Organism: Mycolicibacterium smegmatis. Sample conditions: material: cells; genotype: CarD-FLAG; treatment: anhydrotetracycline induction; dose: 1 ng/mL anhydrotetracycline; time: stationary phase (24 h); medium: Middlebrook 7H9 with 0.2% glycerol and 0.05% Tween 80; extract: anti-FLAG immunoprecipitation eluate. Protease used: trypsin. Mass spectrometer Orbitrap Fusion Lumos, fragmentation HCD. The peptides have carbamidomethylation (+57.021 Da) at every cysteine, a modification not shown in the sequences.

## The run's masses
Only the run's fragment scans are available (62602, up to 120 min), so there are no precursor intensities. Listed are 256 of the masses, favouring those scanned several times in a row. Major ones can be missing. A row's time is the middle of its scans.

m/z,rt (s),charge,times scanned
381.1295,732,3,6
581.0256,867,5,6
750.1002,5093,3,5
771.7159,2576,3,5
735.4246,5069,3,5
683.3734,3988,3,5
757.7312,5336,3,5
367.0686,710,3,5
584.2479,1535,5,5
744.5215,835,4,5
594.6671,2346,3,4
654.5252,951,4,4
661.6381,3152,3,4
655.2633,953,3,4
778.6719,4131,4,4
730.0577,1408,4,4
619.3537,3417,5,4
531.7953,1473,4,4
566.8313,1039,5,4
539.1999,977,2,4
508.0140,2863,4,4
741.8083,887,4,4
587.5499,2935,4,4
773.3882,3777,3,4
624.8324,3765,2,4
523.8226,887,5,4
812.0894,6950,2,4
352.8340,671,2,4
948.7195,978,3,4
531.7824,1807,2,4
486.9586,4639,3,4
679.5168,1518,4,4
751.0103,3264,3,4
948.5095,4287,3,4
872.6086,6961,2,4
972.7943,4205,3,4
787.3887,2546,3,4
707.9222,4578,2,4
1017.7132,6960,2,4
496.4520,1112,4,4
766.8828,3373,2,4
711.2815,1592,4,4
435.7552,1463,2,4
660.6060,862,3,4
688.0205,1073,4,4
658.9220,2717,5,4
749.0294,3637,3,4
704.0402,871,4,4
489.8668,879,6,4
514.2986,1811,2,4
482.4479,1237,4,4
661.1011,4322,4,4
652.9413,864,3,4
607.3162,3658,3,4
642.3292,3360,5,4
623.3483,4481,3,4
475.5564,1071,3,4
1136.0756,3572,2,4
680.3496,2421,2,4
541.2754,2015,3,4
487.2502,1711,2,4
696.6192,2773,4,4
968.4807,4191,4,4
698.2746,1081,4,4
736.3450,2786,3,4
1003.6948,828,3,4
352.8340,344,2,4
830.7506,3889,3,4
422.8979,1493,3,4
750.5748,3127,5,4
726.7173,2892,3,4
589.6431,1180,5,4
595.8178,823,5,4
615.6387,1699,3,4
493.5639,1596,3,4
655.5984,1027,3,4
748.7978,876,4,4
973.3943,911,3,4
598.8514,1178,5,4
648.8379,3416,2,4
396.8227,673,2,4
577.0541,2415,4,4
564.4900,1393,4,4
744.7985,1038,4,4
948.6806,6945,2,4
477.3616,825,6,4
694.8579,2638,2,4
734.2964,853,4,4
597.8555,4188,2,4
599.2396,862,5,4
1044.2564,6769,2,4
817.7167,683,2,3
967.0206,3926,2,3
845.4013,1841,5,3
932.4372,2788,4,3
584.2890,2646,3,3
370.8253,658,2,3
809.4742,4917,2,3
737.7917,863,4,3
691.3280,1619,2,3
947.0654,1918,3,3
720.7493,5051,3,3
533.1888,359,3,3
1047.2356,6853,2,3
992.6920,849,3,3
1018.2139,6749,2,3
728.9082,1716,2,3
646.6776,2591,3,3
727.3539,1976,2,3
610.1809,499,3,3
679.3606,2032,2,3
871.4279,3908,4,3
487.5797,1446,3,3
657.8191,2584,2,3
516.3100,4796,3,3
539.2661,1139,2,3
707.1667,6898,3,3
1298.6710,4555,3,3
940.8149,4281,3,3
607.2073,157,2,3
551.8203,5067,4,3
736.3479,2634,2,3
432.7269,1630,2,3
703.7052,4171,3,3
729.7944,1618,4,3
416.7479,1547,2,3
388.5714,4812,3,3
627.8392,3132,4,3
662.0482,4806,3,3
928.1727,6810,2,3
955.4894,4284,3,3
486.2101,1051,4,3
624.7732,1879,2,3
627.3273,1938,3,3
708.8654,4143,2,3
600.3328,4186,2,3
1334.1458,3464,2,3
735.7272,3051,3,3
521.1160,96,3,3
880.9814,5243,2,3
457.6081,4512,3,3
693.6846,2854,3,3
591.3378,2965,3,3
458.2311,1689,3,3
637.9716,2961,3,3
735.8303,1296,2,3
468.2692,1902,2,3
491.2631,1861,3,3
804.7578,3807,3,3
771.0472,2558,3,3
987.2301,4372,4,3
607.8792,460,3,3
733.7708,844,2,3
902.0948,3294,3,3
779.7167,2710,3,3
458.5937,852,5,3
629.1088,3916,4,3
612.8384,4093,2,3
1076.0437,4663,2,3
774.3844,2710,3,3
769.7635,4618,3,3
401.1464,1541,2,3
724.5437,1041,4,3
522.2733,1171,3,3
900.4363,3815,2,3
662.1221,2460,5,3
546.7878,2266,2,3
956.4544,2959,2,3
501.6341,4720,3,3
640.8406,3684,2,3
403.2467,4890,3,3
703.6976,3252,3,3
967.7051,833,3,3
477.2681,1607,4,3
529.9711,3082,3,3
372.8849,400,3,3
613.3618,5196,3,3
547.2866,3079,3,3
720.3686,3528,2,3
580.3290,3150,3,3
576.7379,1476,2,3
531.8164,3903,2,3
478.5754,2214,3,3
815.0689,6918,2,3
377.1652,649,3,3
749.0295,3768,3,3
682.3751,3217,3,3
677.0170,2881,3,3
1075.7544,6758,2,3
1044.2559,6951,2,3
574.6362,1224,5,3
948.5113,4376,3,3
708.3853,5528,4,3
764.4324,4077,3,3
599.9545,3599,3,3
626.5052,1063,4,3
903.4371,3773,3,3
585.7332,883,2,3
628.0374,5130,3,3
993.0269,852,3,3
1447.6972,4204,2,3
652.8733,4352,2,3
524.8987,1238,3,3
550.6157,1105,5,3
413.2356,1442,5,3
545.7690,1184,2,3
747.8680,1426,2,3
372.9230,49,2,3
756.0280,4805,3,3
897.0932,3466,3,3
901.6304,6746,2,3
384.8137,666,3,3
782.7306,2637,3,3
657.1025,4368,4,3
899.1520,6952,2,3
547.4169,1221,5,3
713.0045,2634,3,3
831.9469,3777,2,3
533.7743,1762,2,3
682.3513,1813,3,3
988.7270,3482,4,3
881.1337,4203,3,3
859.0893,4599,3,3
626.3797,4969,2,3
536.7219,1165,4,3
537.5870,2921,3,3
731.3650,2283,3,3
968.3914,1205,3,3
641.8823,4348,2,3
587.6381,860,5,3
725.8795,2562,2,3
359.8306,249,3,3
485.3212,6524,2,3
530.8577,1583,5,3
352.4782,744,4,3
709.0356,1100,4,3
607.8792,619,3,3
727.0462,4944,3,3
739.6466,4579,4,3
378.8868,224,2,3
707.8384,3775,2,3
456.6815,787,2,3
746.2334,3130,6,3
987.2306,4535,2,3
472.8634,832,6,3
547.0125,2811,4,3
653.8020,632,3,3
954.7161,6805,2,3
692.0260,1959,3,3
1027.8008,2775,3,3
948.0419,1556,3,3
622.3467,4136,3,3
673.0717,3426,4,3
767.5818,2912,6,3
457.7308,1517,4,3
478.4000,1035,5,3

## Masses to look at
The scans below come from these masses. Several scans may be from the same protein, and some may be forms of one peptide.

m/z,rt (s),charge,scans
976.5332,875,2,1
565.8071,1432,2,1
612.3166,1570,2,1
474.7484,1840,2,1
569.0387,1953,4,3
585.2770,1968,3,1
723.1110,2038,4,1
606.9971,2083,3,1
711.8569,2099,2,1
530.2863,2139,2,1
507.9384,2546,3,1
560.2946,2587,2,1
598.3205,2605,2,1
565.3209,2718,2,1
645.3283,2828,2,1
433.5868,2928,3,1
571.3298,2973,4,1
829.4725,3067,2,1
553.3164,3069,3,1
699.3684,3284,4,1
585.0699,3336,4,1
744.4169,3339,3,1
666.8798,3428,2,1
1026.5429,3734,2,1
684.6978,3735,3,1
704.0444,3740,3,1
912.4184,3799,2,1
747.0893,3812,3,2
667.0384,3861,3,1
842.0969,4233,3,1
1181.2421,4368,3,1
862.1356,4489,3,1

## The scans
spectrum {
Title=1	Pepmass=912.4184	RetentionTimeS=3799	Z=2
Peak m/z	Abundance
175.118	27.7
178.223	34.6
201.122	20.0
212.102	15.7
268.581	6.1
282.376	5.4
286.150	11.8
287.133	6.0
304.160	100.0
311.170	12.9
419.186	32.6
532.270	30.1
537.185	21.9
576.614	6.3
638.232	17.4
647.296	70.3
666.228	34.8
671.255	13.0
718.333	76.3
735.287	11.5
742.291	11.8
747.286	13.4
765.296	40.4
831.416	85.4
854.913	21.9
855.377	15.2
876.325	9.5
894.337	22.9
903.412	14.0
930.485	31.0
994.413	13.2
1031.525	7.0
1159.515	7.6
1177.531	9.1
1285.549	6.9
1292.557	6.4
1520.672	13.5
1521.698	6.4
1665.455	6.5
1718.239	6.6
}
Best candidate: no reliable match

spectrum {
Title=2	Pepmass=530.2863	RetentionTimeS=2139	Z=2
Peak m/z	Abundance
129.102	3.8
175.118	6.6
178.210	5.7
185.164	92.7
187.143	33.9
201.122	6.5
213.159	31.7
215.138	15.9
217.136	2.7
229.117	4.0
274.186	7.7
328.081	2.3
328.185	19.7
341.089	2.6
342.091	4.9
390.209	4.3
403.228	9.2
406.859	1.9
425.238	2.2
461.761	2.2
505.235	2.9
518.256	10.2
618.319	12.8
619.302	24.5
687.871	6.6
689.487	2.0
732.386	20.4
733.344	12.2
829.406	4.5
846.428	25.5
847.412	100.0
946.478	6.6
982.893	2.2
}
Best candidate: LVDLTDEVR
ID confidence: 99%
Competing matches: nothing close
Peak labels: [(847.412, "y7"), (185.164, "a2"), (213.159, "b2"), (619.302, "y5"), (732.386, "y6"), (328.185, "b3"), (518.256, "y4"), (403.228, "y3"), (274.186, "y2"), (175.118, "y1"), (946.478, "y8"), (201.122, "int. DL-CO"), (829.406, "y7-H2O"), (229.117, "int. DL")]
Likely also present: TLLDIDNTR (2+, m/z 530.78): b2 215.138, y3 390.209, y4 505.235, y5 618.319, y6 733.344, y7 846.428

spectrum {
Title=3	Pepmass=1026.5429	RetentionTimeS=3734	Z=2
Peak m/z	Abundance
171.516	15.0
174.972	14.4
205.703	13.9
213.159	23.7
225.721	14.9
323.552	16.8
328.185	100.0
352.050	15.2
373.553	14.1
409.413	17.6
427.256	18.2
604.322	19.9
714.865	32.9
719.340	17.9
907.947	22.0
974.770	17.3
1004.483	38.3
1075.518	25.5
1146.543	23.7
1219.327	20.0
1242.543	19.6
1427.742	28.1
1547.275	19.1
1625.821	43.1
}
Best candidate: LVDVPTPLAAAGIDDCLVGR
ID confidence: 90%
Competing matches: nothing close
Peak labels: [(328.185, "b3"), (1625.821, "y16"), (1004.483, "y9"), (1427.742, "y14"), (1075.518, "y10"), (1146.543, "y11"), (213.159, "b2"), (604.322, "y5"), (427.256, "b4"), (719.340, "y6")]

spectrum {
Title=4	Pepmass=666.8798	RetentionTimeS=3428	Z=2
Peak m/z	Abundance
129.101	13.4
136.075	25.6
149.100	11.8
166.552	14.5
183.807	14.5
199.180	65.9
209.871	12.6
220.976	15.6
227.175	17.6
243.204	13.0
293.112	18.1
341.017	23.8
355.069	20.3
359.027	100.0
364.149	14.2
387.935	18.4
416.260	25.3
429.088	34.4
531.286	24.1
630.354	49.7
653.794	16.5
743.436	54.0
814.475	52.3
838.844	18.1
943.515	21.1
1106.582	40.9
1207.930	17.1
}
Best candidate: LIYEAIVDLGAR
ID confidence: 99%
Competing matches: nothing close
Peak labels: [(199.180, "a2"), (743.436, "y7"), (814.475, "y8"), (630.354, "y6"), (1106.582, "y10"), (136.075, "immonium Y"), (416.260, "y4"), (531.286, "y5"), (943.515, "y9"), (293.112, "int. YE"), (227.175, "b2"), (364.149, "int. YEA")]

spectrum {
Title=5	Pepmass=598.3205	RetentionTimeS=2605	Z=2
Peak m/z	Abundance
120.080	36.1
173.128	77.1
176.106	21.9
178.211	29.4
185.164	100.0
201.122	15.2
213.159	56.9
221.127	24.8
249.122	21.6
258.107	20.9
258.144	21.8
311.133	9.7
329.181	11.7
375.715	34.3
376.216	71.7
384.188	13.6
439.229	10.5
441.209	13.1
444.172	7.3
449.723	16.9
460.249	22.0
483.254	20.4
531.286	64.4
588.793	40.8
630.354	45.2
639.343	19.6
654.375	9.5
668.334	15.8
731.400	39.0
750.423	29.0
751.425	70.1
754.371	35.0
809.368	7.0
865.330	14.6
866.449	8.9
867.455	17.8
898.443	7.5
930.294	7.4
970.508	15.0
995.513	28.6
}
Best candidate: SLGALDSLTYR
ID confidence: 99%
Competing matches: nothing close
Peak labels: [(173.128, "a2"), (754.371, "y6"), (995.513, "y9"), (258.144, "b3"), (639.343, "y5"), (867.455, "y7"), (201.122, "b2"), (329.181, "b4"), (439.229, "y3")]
Likely also present: FTPSGAAVANFTVASTPR (3+, m/z 598.64): b2 249.122, y4 460.249, y5 531.286, y6 630.354, y7 731.400

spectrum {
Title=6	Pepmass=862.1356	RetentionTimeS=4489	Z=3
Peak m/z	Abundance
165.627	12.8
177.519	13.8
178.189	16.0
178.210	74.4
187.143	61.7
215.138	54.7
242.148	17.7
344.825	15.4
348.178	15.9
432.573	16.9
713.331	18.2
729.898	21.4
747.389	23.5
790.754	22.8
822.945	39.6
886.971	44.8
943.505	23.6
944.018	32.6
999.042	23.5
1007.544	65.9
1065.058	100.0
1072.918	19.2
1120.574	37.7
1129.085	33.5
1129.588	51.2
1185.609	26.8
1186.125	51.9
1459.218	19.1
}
Best candidate: unknown

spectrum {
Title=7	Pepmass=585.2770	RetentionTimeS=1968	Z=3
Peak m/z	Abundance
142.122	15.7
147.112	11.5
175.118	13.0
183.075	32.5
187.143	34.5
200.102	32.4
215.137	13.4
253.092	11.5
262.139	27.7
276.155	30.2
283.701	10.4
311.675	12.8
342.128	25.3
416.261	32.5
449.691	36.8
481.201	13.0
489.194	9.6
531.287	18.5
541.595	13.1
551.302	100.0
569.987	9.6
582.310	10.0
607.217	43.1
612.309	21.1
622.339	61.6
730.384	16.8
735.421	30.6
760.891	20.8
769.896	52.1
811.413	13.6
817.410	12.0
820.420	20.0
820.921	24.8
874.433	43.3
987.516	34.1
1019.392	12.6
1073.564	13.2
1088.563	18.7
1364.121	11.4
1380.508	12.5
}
Best candidate: AQSEDPEDFIAPAAHR
ID confidence: 90%
Competing matches: nothing close
Peak labels: [(551.302, "y5"), (622.339, "y6"), (183.075, "b2-NH3"), (200.102, "b2"), (735.421, "y7"), (276.155, "y5(2+)"), (342.128, "int. EDP"), (612.309, "y11(2+)"), (175.118, "y1"), (311.675, "y6(2+)"), (1019.392, "b9"), (489.194, "int. PEDF")]

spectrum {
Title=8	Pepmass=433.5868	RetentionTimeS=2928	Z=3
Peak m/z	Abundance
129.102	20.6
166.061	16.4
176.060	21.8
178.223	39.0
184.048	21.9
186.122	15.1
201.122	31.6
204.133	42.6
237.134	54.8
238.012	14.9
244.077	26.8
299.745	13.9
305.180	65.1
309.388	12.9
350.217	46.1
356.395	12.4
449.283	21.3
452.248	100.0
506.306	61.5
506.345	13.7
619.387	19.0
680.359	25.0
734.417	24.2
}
Best candidate: no reliable match

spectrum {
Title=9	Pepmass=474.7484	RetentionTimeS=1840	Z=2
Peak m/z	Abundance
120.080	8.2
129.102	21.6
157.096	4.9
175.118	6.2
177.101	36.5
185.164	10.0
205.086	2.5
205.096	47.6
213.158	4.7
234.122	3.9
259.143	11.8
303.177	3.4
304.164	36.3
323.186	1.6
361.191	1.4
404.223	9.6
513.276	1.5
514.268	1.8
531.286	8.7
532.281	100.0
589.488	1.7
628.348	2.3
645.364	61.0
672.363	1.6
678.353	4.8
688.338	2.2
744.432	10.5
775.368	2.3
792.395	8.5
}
Best candidate: GVNFENLR
ID confidence: 85%
Competing matches: nothing close
Peak labels: [(129.102, "a2"), (531.286, "y4"), (792.395, "y6"), (120.080, "immonium F"), (175.118, "y1"), (157.096, "b2"), (678.353, "y5"), (775.368, "y6-NH3"), (513.276, "y4-H2O")]
Likely also present: GFVLGATAGR (2+, m/z 474.77): b2 205.096, y3 303.177, b3 304.164, y4 404.223, y6 532.281, y7 645.364, y8 744.432

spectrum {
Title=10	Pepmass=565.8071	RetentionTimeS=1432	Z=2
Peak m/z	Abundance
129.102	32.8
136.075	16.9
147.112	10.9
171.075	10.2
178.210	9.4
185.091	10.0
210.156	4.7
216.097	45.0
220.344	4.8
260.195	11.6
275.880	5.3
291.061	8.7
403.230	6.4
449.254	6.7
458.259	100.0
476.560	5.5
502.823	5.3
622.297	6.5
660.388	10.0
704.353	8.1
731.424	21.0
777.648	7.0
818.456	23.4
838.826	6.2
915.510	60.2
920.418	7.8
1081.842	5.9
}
Best candidate: TNPSAGTIELK
ID confidence: 99%
Competing matches: nothing close
Peak labels: [(458.259, "y9(2+)"), (915.510, "y9"), (216.097, "b2"), (129.102, "y1-H2O"), (818.456, "y8"), (731.424, "y7"), (260.195, "y2"), (147.112, "y1"), (185.091, "int. PS"), (660.388, "y6"), (449.254, "y9-H2O(2+)")]

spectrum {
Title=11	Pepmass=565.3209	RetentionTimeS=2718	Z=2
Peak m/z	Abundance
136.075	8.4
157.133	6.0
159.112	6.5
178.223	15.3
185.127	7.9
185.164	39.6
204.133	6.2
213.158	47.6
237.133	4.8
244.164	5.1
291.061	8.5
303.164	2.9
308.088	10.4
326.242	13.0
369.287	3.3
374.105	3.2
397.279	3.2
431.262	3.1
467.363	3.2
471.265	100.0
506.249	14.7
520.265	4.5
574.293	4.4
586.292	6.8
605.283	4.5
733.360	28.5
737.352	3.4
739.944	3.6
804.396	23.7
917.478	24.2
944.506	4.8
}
Best candidate: VLLAFDPGAAR
ID confidence: 99%
Competing matches: nothing close
Peak labels: [(471.265, "y5"), (213.158, "b2"), (185.164, "a2"), (733.360, "y7"), (917.478, "y9"), (804.396, "y8"), (326.242, "b3"), (185.127, "int. LA"), (586.292, "y6"), (157.133, "int. LA-CO"), (369.287, "a4"), (397.279, "b4")]

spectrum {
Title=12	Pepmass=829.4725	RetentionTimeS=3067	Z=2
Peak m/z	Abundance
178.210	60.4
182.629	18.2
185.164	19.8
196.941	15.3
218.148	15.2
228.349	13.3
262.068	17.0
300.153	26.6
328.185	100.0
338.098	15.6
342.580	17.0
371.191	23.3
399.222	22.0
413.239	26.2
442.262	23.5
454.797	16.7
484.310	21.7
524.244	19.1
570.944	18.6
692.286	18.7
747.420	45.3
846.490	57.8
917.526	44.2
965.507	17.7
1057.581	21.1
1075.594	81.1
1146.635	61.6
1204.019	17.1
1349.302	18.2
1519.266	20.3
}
Best candidate: VLDLAAGTAVSTVELAK
ID confidence: 90%
Competing matches: nothing close
Peak labels: [(328.185, "b3"), (1075.594, "y11"), (1146.635, "y12"), (846.490, "y8"), (747.420, "y7"), (917.526, "y9"), (300.153, "int. DLA"), (413.239, "int. LDLA"), (442.262, "y4-H2O"), (371.191, "int. DLAA"), (1057.581, "y11-H2O"), (185.164, "a2"), (218.148, "y2")]

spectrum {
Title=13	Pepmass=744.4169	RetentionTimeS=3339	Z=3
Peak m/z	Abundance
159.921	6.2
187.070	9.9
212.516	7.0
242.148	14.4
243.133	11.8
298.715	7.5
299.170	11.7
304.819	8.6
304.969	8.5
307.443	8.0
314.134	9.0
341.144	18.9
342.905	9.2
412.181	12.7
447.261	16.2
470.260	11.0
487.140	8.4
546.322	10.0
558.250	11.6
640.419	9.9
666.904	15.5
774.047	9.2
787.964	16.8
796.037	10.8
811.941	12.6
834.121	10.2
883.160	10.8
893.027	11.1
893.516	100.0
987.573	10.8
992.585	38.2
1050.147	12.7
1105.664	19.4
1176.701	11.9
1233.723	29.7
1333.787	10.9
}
Best candidate: ADATAQVLEVGAIVPLHASALGK
ID confidence: 99%
Competing matches: nothing close
Peak labels: [(893.516, "y9"), (992.585, "y10"), (1233.723, "y13"), (1105.664, "y11"), (341.144, "b4-H2O"), (787.964, "y16(2+)"), (447.261, "y9(2+)"), (666.904, "y14(2+)"), (242.148, "int. GAI"), (412.181, "b5-H2O"), (1176.701, "y12"), (243.133, "int. LE"), (299.170, "int. AQV"), (558.250, "b6"), (470.260, "int. QVLE"), (987.573, "y20(2+)"), (546.322, "y6"), (187.070, "b2")]

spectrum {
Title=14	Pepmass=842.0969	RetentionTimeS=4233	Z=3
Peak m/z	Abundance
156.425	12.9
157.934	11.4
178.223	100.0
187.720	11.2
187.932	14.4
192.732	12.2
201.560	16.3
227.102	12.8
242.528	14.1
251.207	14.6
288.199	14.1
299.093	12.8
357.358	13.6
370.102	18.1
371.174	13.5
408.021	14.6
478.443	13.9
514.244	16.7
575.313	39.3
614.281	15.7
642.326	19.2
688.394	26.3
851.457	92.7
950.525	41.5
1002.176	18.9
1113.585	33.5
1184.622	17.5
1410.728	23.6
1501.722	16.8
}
Best candidate: ALPAMATAVSSNPEAYVYLAESIR
ID confidence: 90%
Competing matches: nothing close
Peak labels: [(851.457, "y7"), (950.525, "y8"), (575.313, "y5"), (1113.585, "y9"), (688.394, "y6"), (1410.728, "y12"), (1184.622, "y10"), (288.199, "y2"), (371.174, "int. PAMA"), (227.102, "int. PE")]

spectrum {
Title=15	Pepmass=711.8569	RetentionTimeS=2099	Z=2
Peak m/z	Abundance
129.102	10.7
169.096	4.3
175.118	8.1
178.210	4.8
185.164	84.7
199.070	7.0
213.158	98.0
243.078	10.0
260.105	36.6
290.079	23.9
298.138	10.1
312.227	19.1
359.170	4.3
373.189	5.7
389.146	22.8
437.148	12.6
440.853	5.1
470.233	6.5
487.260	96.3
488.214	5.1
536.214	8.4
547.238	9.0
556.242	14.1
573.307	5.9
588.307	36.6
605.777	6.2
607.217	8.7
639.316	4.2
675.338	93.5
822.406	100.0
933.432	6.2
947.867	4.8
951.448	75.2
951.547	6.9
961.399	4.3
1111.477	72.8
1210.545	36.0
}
Best candidate: LVVCEFSTPTNR
ID confidence: 99%
Competing matches: nothing close
Peak labels: [(822.406, "y7"), (213.158, "b2"), (487.260, "y4"), (675.338, "y6"), (185.164, "a2"), (951.448, "y8"), (1111.477, "y9"), (260.105, "int. VC"), (588.307, "y5"), (1210.545, "y10"), (290.079, "int. CE"), (389.146, "int. VCE"), (312.227, "b3"), (556.242, "y9(2+)"), (437.148, "int. CEF"), (547.238, "y9-H2O(2+)"), (536.214, "int. VCEF"), (175.118, "y1"), (470.233, "y4-NH3"), (605.777, "y10(2+)"), (933.432, "y8-H2O"), (488.214, "int. VVCE"), (359.170, "int. VVC")]

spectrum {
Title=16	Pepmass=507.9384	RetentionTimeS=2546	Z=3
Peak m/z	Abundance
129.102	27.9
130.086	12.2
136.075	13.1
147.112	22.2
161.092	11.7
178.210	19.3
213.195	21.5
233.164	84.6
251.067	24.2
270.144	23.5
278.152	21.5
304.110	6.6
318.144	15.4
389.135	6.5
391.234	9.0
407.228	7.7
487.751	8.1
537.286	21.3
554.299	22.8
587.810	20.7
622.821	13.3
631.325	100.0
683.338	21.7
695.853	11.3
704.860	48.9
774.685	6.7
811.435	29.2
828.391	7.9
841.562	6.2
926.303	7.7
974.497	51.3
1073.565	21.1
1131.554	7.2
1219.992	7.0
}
Best candidate: LFSTVYKEYLMK
ID confidence: 99%
Competing matches: nothing close
Peak labels: [(631.325, "y10(2+)"), (233.164, "a2"), (974.497, "y7"), (704.860, "y11(2+)"), (811.435, "y6"), (129.102, "y1-H2O"), (554.299, "y4"), (147.112, "y1"), (683.338, "y5"), (278.152, "y2"), (537.286, "y8(2+)"), (1073.565, "y8"), (587.810, "y9(2+)"), (136.075, "immonium Y"), (130.086, "y1-NH3"), (695.853, "y11-H2O(2+)"), (391.234, "y3"), (487.751, "y7(2+)")]

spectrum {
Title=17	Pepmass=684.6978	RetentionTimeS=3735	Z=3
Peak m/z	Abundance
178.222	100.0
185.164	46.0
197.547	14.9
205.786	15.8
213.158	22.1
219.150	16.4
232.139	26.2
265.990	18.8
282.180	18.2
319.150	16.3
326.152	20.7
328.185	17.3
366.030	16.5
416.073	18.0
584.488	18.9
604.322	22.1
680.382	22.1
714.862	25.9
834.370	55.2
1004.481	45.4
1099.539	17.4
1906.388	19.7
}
Same neutral mass as scan 3, in a different charge state and at about the same time. Shared peaks include that scan's b2, b3, y5 and y9.
Best candidate: LVDVPTPLAAAGIDDCLVGR
ID confidence: 90%
Competing matches: nothing close
Peak labels: [(834.370, "y7"), (185.164, "a2"), (1004.481, "y9"), (232.139, "y2"), (213.158, "b2"), (604.322, "y5"), (282.180, "int. PLA"), (328.185, "b3")]

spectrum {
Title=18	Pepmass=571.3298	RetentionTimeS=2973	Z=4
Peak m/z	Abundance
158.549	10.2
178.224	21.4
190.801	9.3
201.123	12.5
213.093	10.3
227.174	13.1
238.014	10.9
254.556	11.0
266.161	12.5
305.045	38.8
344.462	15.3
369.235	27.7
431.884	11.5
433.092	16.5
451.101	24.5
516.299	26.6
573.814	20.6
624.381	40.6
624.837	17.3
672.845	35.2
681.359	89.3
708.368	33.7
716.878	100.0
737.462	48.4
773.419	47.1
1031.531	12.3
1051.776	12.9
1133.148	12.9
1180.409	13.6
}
Best candidate: VRPGTLLLANTDLLEPTFRR
ID confidence: 90%
Competing matches: nothing close
Peak labels: [(716.878, "y12(2+)"), (681.359, "y11(2+)"), (737.462, "b7"), (773.419, "y13(2+)"), (624.381, "b6"), (672.845, "y11-NH3(2+)"), (708.368, "y12-NH3(2+)"), (369.235, "b7(2+)"), (516.299, "y8(2+)"), (573.814, "y9(2+)"), (227.174, "int. LL")]

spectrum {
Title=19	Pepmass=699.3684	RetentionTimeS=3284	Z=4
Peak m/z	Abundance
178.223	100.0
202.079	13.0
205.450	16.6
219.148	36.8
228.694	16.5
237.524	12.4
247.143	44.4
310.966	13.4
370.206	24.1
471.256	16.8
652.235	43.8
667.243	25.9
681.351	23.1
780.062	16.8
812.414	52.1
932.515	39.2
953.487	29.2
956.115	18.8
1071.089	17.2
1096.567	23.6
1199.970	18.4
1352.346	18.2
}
Best candidate: unknown

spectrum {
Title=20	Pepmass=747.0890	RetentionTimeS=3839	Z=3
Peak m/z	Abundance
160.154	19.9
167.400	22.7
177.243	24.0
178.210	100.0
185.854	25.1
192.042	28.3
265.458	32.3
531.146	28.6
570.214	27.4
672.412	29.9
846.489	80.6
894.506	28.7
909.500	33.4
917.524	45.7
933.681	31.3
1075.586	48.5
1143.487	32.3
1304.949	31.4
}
Relative to scan 12, this peptide measures about 581.31 Da heavier. Shared peaks include that scan's y8, y9 and y11. Moved by the same mass: that scan's b3 to 909.500 (b9 here).
Best candidate: IGPADKVLDLAAGTAVSTVELAK
ID confidence: 60%
Competing matches: nothing close
Peak labels: [(846.489, "y8"), (1075.586, "y11"), (917.524, "y9"), (909.500, "b9")]

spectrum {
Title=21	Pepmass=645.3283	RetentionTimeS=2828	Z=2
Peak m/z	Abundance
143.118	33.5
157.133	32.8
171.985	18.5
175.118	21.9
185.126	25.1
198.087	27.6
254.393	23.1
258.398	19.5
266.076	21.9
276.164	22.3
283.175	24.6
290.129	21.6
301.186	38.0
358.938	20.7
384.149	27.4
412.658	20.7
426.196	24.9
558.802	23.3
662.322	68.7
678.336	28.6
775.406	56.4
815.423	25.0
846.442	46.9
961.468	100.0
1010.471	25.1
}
Best candidate: GTGIDAIEWATR
ID confidence: 99%
Competing matches: nothing close
Peak labels: [(961.468, "y8"), (662.322, "y5"), (775.406, "y6"), (846.442, "y7"), (157.133, "int. AI-CO"), (198.087, "b3-H2O"), (185.126, "int. AI"), (426.196, "b5-H2O"), (276.164, "y2"), (175.118, "y1")]

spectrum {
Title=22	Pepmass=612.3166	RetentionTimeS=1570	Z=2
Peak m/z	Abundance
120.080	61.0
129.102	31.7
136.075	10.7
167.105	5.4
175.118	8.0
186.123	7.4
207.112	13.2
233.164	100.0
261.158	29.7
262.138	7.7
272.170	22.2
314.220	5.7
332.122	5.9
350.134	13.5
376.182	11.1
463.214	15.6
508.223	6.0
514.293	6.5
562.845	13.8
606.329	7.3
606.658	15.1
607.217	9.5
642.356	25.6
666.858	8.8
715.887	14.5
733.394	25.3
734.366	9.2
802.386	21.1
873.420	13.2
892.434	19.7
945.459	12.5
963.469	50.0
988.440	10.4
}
Best candidate: FIAGTGTISGDGK
ID confidence: 90%
Competing matches: nothing close
Peak labels: [(233.164, "a2"), (120.080, "immonium F"), (963.469, "y11"), (129.102, "y1-H2O"), (261.158, "b2"), (892.434, "y10"), (463.214, "y5"), (945.459, "y11-H2O"), (376.182, "y4"), (734.366, "y8"), (186.123, "y2-H2O")]

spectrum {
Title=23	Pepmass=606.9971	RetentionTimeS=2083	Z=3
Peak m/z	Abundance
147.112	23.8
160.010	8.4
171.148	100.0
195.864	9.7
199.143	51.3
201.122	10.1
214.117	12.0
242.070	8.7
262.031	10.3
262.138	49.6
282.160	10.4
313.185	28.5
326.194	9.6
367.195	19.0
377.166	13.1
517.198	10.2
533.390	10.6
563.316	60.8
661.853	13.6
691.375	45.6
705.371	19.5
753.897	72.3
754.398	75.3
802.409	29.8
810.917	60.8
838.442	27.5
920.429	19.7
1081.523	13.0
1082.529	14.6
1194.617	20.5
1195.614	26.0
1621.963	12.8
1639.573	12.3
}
Best candidate: VVNPSKLNEFGAPVGYK
ID confidence: 99%
Competing matches: nothing close
Peak labels: [(171.148, "a2"), (754.398, "y14(2+) 13C"), (753.897, "y14(2+)"), (810.917, "y15(2+)"), (563.316, "y5"), (199.143, "b2"), (691.375, "y7"), (802.409, "y15-NH3(2+)"), (313.185, "b3"), (838.442, "y8"), (1195.614, "y11 13C"), (147.112, "y1"), (1194.617, "y11"), (705.371, "y13(2+)"), (367.195, "y3"), (1082.529, "y10 13C"), (661.853, "y12(2+)"), (1081.523, "y10"), (214.117, "int. VN"), (282.160, "y5(2+)")]

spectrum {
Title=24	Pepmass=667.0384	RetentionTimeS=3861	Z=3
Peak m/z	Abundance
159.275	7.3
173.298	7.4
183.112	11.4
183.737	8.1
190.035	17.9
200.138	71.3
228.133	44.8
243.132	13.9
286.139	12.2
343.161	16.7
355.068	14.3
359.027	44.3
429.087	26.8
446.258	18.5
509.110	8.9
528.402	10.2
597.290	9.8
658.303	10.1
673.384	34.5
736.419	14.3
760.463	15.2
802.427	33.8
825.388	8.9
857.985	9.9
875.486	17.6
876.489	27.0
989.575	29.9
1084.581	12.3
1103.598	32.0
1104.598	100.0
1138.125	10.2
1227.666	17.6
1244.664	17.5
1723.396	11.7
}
Best candidate: DGLELVKVETLEGAVDALK
ID confidence: 90%
Competing matches: nothing close
Peak labels: [(228.133, "int. GAV"), (673.384, "y7"), (802.427, "y8"), (446.258, "y4"), (1244.664, "y12"), (343.161, "int. GAVD"), (736.419, "y14(2+)"), (1084.581, "b10"), (286.139, "b3")]

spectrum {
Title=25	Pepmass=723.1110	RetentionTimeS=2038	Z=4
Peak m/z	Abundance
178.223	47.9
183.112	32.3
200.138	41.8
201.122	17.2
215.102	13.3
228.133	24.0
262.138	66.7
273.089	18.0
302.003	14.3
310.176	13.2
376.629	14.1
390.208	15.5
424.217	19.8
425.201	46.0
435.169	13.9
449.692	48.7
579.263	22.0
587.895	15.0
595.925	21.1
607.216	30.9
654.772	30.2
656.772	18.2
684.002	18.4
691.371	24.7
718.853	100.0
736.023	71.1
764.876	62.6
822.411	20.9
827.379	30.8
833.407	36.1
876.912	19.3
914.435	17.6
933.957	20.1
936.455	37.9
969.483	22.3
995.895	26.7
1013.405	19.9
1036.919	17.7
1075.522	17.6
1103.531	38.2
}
Best candidate: QVVDIEGPDATVHPTSGHLNMTTVSQR
ID confidence: 90%
Competing matches: nothing close
Peak labels: [(718.853, "p-NH3(4+)"), (736.023, "y21(3+)"), (764.876, "y14(2+)"), (425.201, "b4-NH3"), (200.138, "a2"), (1103.531, "y21(2+)"), (936.455, "y8"), (833.407, "y15(2+)"), (183.112, "int. TV-H2O"), (691.371, "y6"), (228.133, "b2"), (822.411, "y7"), (424.217, "b4-H2O"), (201.122, "int. TV"), (390.208, "y3"), (215.102, "int. VD"), (310.176, "b3-NH3")]

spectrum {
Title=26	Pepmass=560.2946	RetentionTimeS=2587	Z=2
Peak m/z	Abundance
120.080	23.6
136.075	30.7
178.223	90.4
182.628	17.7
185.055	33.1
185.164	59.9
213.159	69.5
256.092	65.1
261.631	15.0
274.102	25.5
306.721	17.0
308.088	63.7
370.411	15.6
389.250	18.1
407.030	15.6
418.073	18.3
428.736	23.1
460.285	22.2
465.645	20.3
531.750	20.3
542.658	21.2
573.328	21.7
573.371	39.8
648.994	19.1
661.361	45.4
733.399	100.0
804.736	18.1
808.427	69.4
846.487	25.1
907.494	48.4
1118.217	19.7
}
Best candidate: DSALCLATLR
ID confidence: 99%
Competing matches: nothing close
Peak labels: [(733.399, "y6"), (256.092, "b3-H2O"), (573.371, "y5"), (185.055, "b2-H2O"), (274.102, "b3"), (846.487, "y7"), (460.285, "y4"), (389.250, "y3")]

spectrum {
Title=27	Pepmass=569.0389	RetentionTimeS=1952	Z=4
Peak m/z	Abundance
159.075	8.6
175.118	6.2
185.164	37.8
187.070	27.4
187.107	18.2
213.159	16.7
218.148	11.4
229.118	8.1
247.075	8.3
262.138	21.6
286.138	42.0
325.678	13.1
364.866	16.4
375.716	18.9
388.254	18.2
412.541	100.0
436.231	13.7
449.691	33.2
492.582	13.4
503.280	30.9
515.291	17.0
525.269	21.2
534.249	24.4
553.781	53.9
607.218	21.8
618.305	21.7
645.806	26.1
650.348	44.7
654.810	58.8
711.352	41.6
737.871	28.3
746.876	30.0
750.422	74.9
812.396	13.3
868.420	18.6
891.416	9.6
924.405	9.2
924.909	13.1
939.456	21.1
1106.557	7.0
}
Best candidate: SRASLEKNPHDVASMFDAVAK
ID confidence: 99%
Competing matches: nothing close
Peak labels: [(412.541, "b11(3+)"), (650.348, "y6"), (286.138, "int. DVA"), (503.280, "y5"), (746.876, "b14(2+)"), (737.871, "b14-H2O(2+)"), (645.806, "y12(2+)"), (618.305, "b11(2+)"), (939.456, "y9"), (868.420, "y8"), (388.254, "y4"), (515.291, "b5"), (812.396, "b15(2+)"), (325.678, "y6(2+)"), (218.148, "y2")]

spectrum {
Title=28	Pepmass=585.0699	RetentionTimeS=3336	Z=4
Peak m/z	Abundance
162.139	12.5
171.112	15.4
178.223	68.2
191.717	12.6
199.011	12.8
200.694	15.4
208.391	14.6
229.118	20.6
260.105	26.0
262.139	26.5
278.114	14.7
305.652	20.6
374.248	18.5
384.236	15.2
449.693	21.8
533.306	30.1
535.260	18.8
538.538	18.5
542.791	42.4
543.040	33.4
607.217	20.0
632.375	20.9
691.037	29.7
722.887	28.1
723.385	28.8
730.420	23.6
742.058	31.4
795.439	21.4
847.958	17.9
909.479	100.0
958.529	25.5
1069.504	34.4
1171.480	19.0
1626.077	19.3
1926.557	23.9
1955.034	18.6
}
Best candidate: LGPDLFHLGSTQLDLNELKAR
ID confidence: 90%
Competing matches: nothing close
Peak labels: [(742.058, "y20(3+)"), (723.385, "y13(2+) 13C"), (722.887, "y13(2+)"), (958.529, "y8"), (730.420, "y6"), (1955.034, "y17"), (374.248, "y3"), (847.958, "y15(2+)"), (171.112, "b2")]
Likely also present: VCNYVSWIK (2+, m/z 584.79): b2 260.105, y4 533.306, y5 632.375, y6 795.439, y7 909.479, y8 1069.504

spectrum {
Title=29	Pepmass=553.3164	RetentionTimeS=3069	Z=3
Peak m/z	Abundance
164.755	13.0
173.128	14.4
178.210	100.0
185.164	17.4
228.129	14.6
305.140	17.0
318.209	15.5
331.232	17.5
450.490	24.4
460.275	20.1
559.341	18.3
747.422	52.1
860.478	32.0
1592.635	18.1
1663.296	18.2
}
Best candidate: VLDLAAGTAVSTVELAK
ID confidence: 90%
Competing matches: nothing close
Peak labels: [(747.422, "y7"), (460.275, "y4"), (559.341, "y5"), (331.232, "y3"), (185.164, "a2")]

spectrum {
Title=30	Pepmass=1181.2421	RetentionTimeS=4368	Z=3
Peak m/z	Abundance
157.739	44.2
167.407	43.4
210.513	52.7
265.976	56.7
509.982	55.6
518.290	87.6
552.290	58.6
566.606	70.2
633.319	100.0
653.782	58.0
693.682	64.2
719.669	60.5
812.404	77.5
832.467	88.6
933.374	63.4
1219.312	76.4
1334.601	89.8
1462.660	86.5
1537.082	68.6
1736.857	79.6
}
Best candidate: DGLCNVFVPHATAGLAIIETGAGSDDDLVDTLER
ID confidence: 60%
Competing matches: nothing close
Peak labels: [(633.319, "y5"), (1334.601, "y12"), (518.290, "y4"), (1462.660, "y14"), (1736.857, "b17"), (812.404, "b16(2+)")]

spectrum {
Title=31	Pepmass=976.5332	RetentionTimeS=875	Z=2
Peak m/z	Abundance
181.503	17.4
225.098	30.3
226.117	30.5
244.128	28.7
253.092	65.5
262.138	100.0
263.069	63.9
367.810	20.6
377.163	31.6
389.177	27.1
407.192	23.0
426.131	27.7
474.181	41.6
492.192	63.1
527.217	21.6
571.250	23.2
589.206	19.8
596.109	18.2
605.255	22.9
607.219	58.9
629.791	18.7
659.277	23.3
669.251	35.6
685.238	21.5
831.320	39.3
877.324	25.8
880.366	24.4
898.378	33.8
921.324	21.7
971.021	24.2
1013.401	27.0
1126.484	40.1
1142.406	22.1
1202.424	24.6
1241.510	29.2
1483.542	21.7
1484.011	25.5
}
Best candidate: no reliable match

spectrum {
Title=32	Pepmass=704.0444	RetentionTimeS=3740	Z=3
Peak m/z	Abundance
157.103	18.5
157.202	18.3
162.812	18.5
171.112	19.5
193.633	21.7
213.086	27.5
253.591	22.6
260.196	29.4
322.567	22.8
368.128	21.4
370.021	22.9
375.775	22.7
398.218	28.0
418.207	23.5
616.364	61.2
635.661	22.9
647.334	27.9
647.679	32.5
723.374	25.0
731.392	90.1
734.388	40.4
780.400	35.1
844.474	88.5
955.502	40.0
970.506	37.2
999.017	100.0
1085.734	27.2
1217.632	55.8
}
Against scan 28, the neutral mass is about 227.14 Da lighter. Shared peaks include scan 28's b2. Shifted by that mass, divided by the ion's charge: scan 28's y8 to 731.392 (y6 here), y15(2+) to 734.388 (y13(2+) here).
Best candidate: LGPDLFHLGSTQLDLNELK
ID confidence: 99%
Competing matches: nothing close
Peak labels: [(999.017, "y18(2+)"), (731.392, "y6"), (844.474, "y7"), (616.364, "y5"), (1217.632, "y11"), (734.388, "y13(2+)"), (955.502, "y8-NH3"), (970.506, "y17(2+)"), (780.400, "b7"), (260.196, "y2"), (398.218, "int. LFH"), (213.086, "int. PD"), (723.374, "int. PDLFHL"), (171.112, "b2")]

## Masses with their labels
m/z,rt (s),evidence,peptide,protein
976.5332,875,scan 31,unknown,-
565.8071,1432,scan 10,TNPSAGTIELK,DUF2993 domain-containing protein (I7G2Q9)
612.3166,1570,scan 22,FIAGTGTISGDGK,endopeptidase La (A0QTT6)
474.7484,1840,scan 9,GVNFENLR,hisF
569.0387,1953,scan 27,SRASLEKNPHDVASMFDAVAK,menG
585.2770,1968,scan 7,AQSEDPEDFIAPAAHR,MSMEG_6921
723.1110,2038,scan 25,QVVDIEGPDATVHPTSGHLNMTTVSQR,endopeptidase La (A0QTT6)
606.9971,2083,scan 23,VVNPSKLNEFGAPVGYK,Amine oxidase (A0QVC5)
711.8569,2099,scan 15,LVVCEFSTPTNR,menG
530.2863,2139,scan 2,LVDLTDEVR,NovD (A0QWQ3)
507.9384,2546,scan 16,LFSTVYKEYLMK,menG
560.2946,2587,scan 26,DSALCLATLR,MSMEG_6921
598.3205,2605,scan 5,SLGALDSLTYR,Glycerol operon regulatory protein (A0R727)
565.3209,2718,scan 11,VLLAFDPGAAR,Glycerol operon regulatory protein (A0R727)
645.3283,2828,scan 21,GTGIDAIEWATR,hisF
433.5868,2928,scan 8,unknown,-
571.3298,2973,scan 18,VRPGTLLLANTDLLEPTFRR,MSMEG_6921
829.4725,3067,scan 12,VLDLAAGTAVSTVELAK,menG
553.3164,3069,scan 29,VLDLAAGTAVSTVELAK,menG
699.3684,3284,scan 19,unknown,-
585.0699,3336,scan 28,LGPDLFHLGSTQLDLNELKAR,Glycerol operon regulatory protein (A0R727)
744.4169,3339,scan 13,ADATAQVLEVGAIVPLHASALGK,Glycerol operon regulatory protein (A0R727)
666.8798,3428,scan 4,LIYEAIVDLGAR,Amine oxidase (A0QVC5)
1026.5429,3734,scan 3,LVDVPTPLAAAGIDDCLVGR,asd
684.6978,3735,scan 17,LVDVPTPLAAAGIDDCLVGR,asd
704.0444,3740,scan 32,LGPDLFHLGSTQLDLNELK,Glycerol operon regulatory protein (A0R727)
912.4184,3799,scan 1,unknown,-
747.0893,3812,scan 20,IGPADKVLDLAAGTAVSTVELAK (uncertain),"menG, if the peptide is right"
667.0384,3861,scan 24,DGLELVKVETLEGAVDALK,endopeptidase La (A0QTT6)
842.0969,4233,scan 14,ALPAMATAVSSNPEAYVYLAESIR,menG
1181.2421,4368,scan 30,DGLCNVFVPHATAGLAIIETGAGSDDDLVDTLER (uncertain),"NovD (A0QWQ3), if the peptide is right"
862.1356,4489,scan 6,unknown,-

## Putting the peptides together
- Scans 4 and 23: 2 peptides of Amine oxidase (MSMEG_2526, A0QVC5). These scans cover residues 84-95 and 518-534 of its 657 residues.
- Scans 5, 11, 13, 28 and 32: 5 peptides of Glycerol operon regulatory protein (MSMEG_6757, A0R727). These scans cover residues 64-84 and 119-163 of its 253 residues.
- Scans 7, 18 and 26: 3 peptides of UPF0301 protein MSMEG_6921/MSMEI_6732 (MSMEG_6921, A0R7H8). These scans cover residues 2-37 and 89-98 of its 201 residues.
- Scans 9 and 21: 2 peptides of Imidazole glycerol phosphate synthase subunit HisF (hisF, A0QX87). These scans cover residues 25-32 and 160-171 of its 261 residues.
- Scans 12, 14, 15, 16, 27 and 29: 5 peptides of Demethylmenaquinone methyltransferase (menG, A0QRH1). These scans cover residues 2-22, 55-71 and 143-190 of its 229 residues. Scan 20 may belong here too.
- Scans 22, 24 and 25: 3 peptides of endopeptidase La (MSMEG_1958, A0QTT6). These scans cover residues 51-77, 266-278 and 316-334 of its 345 residues.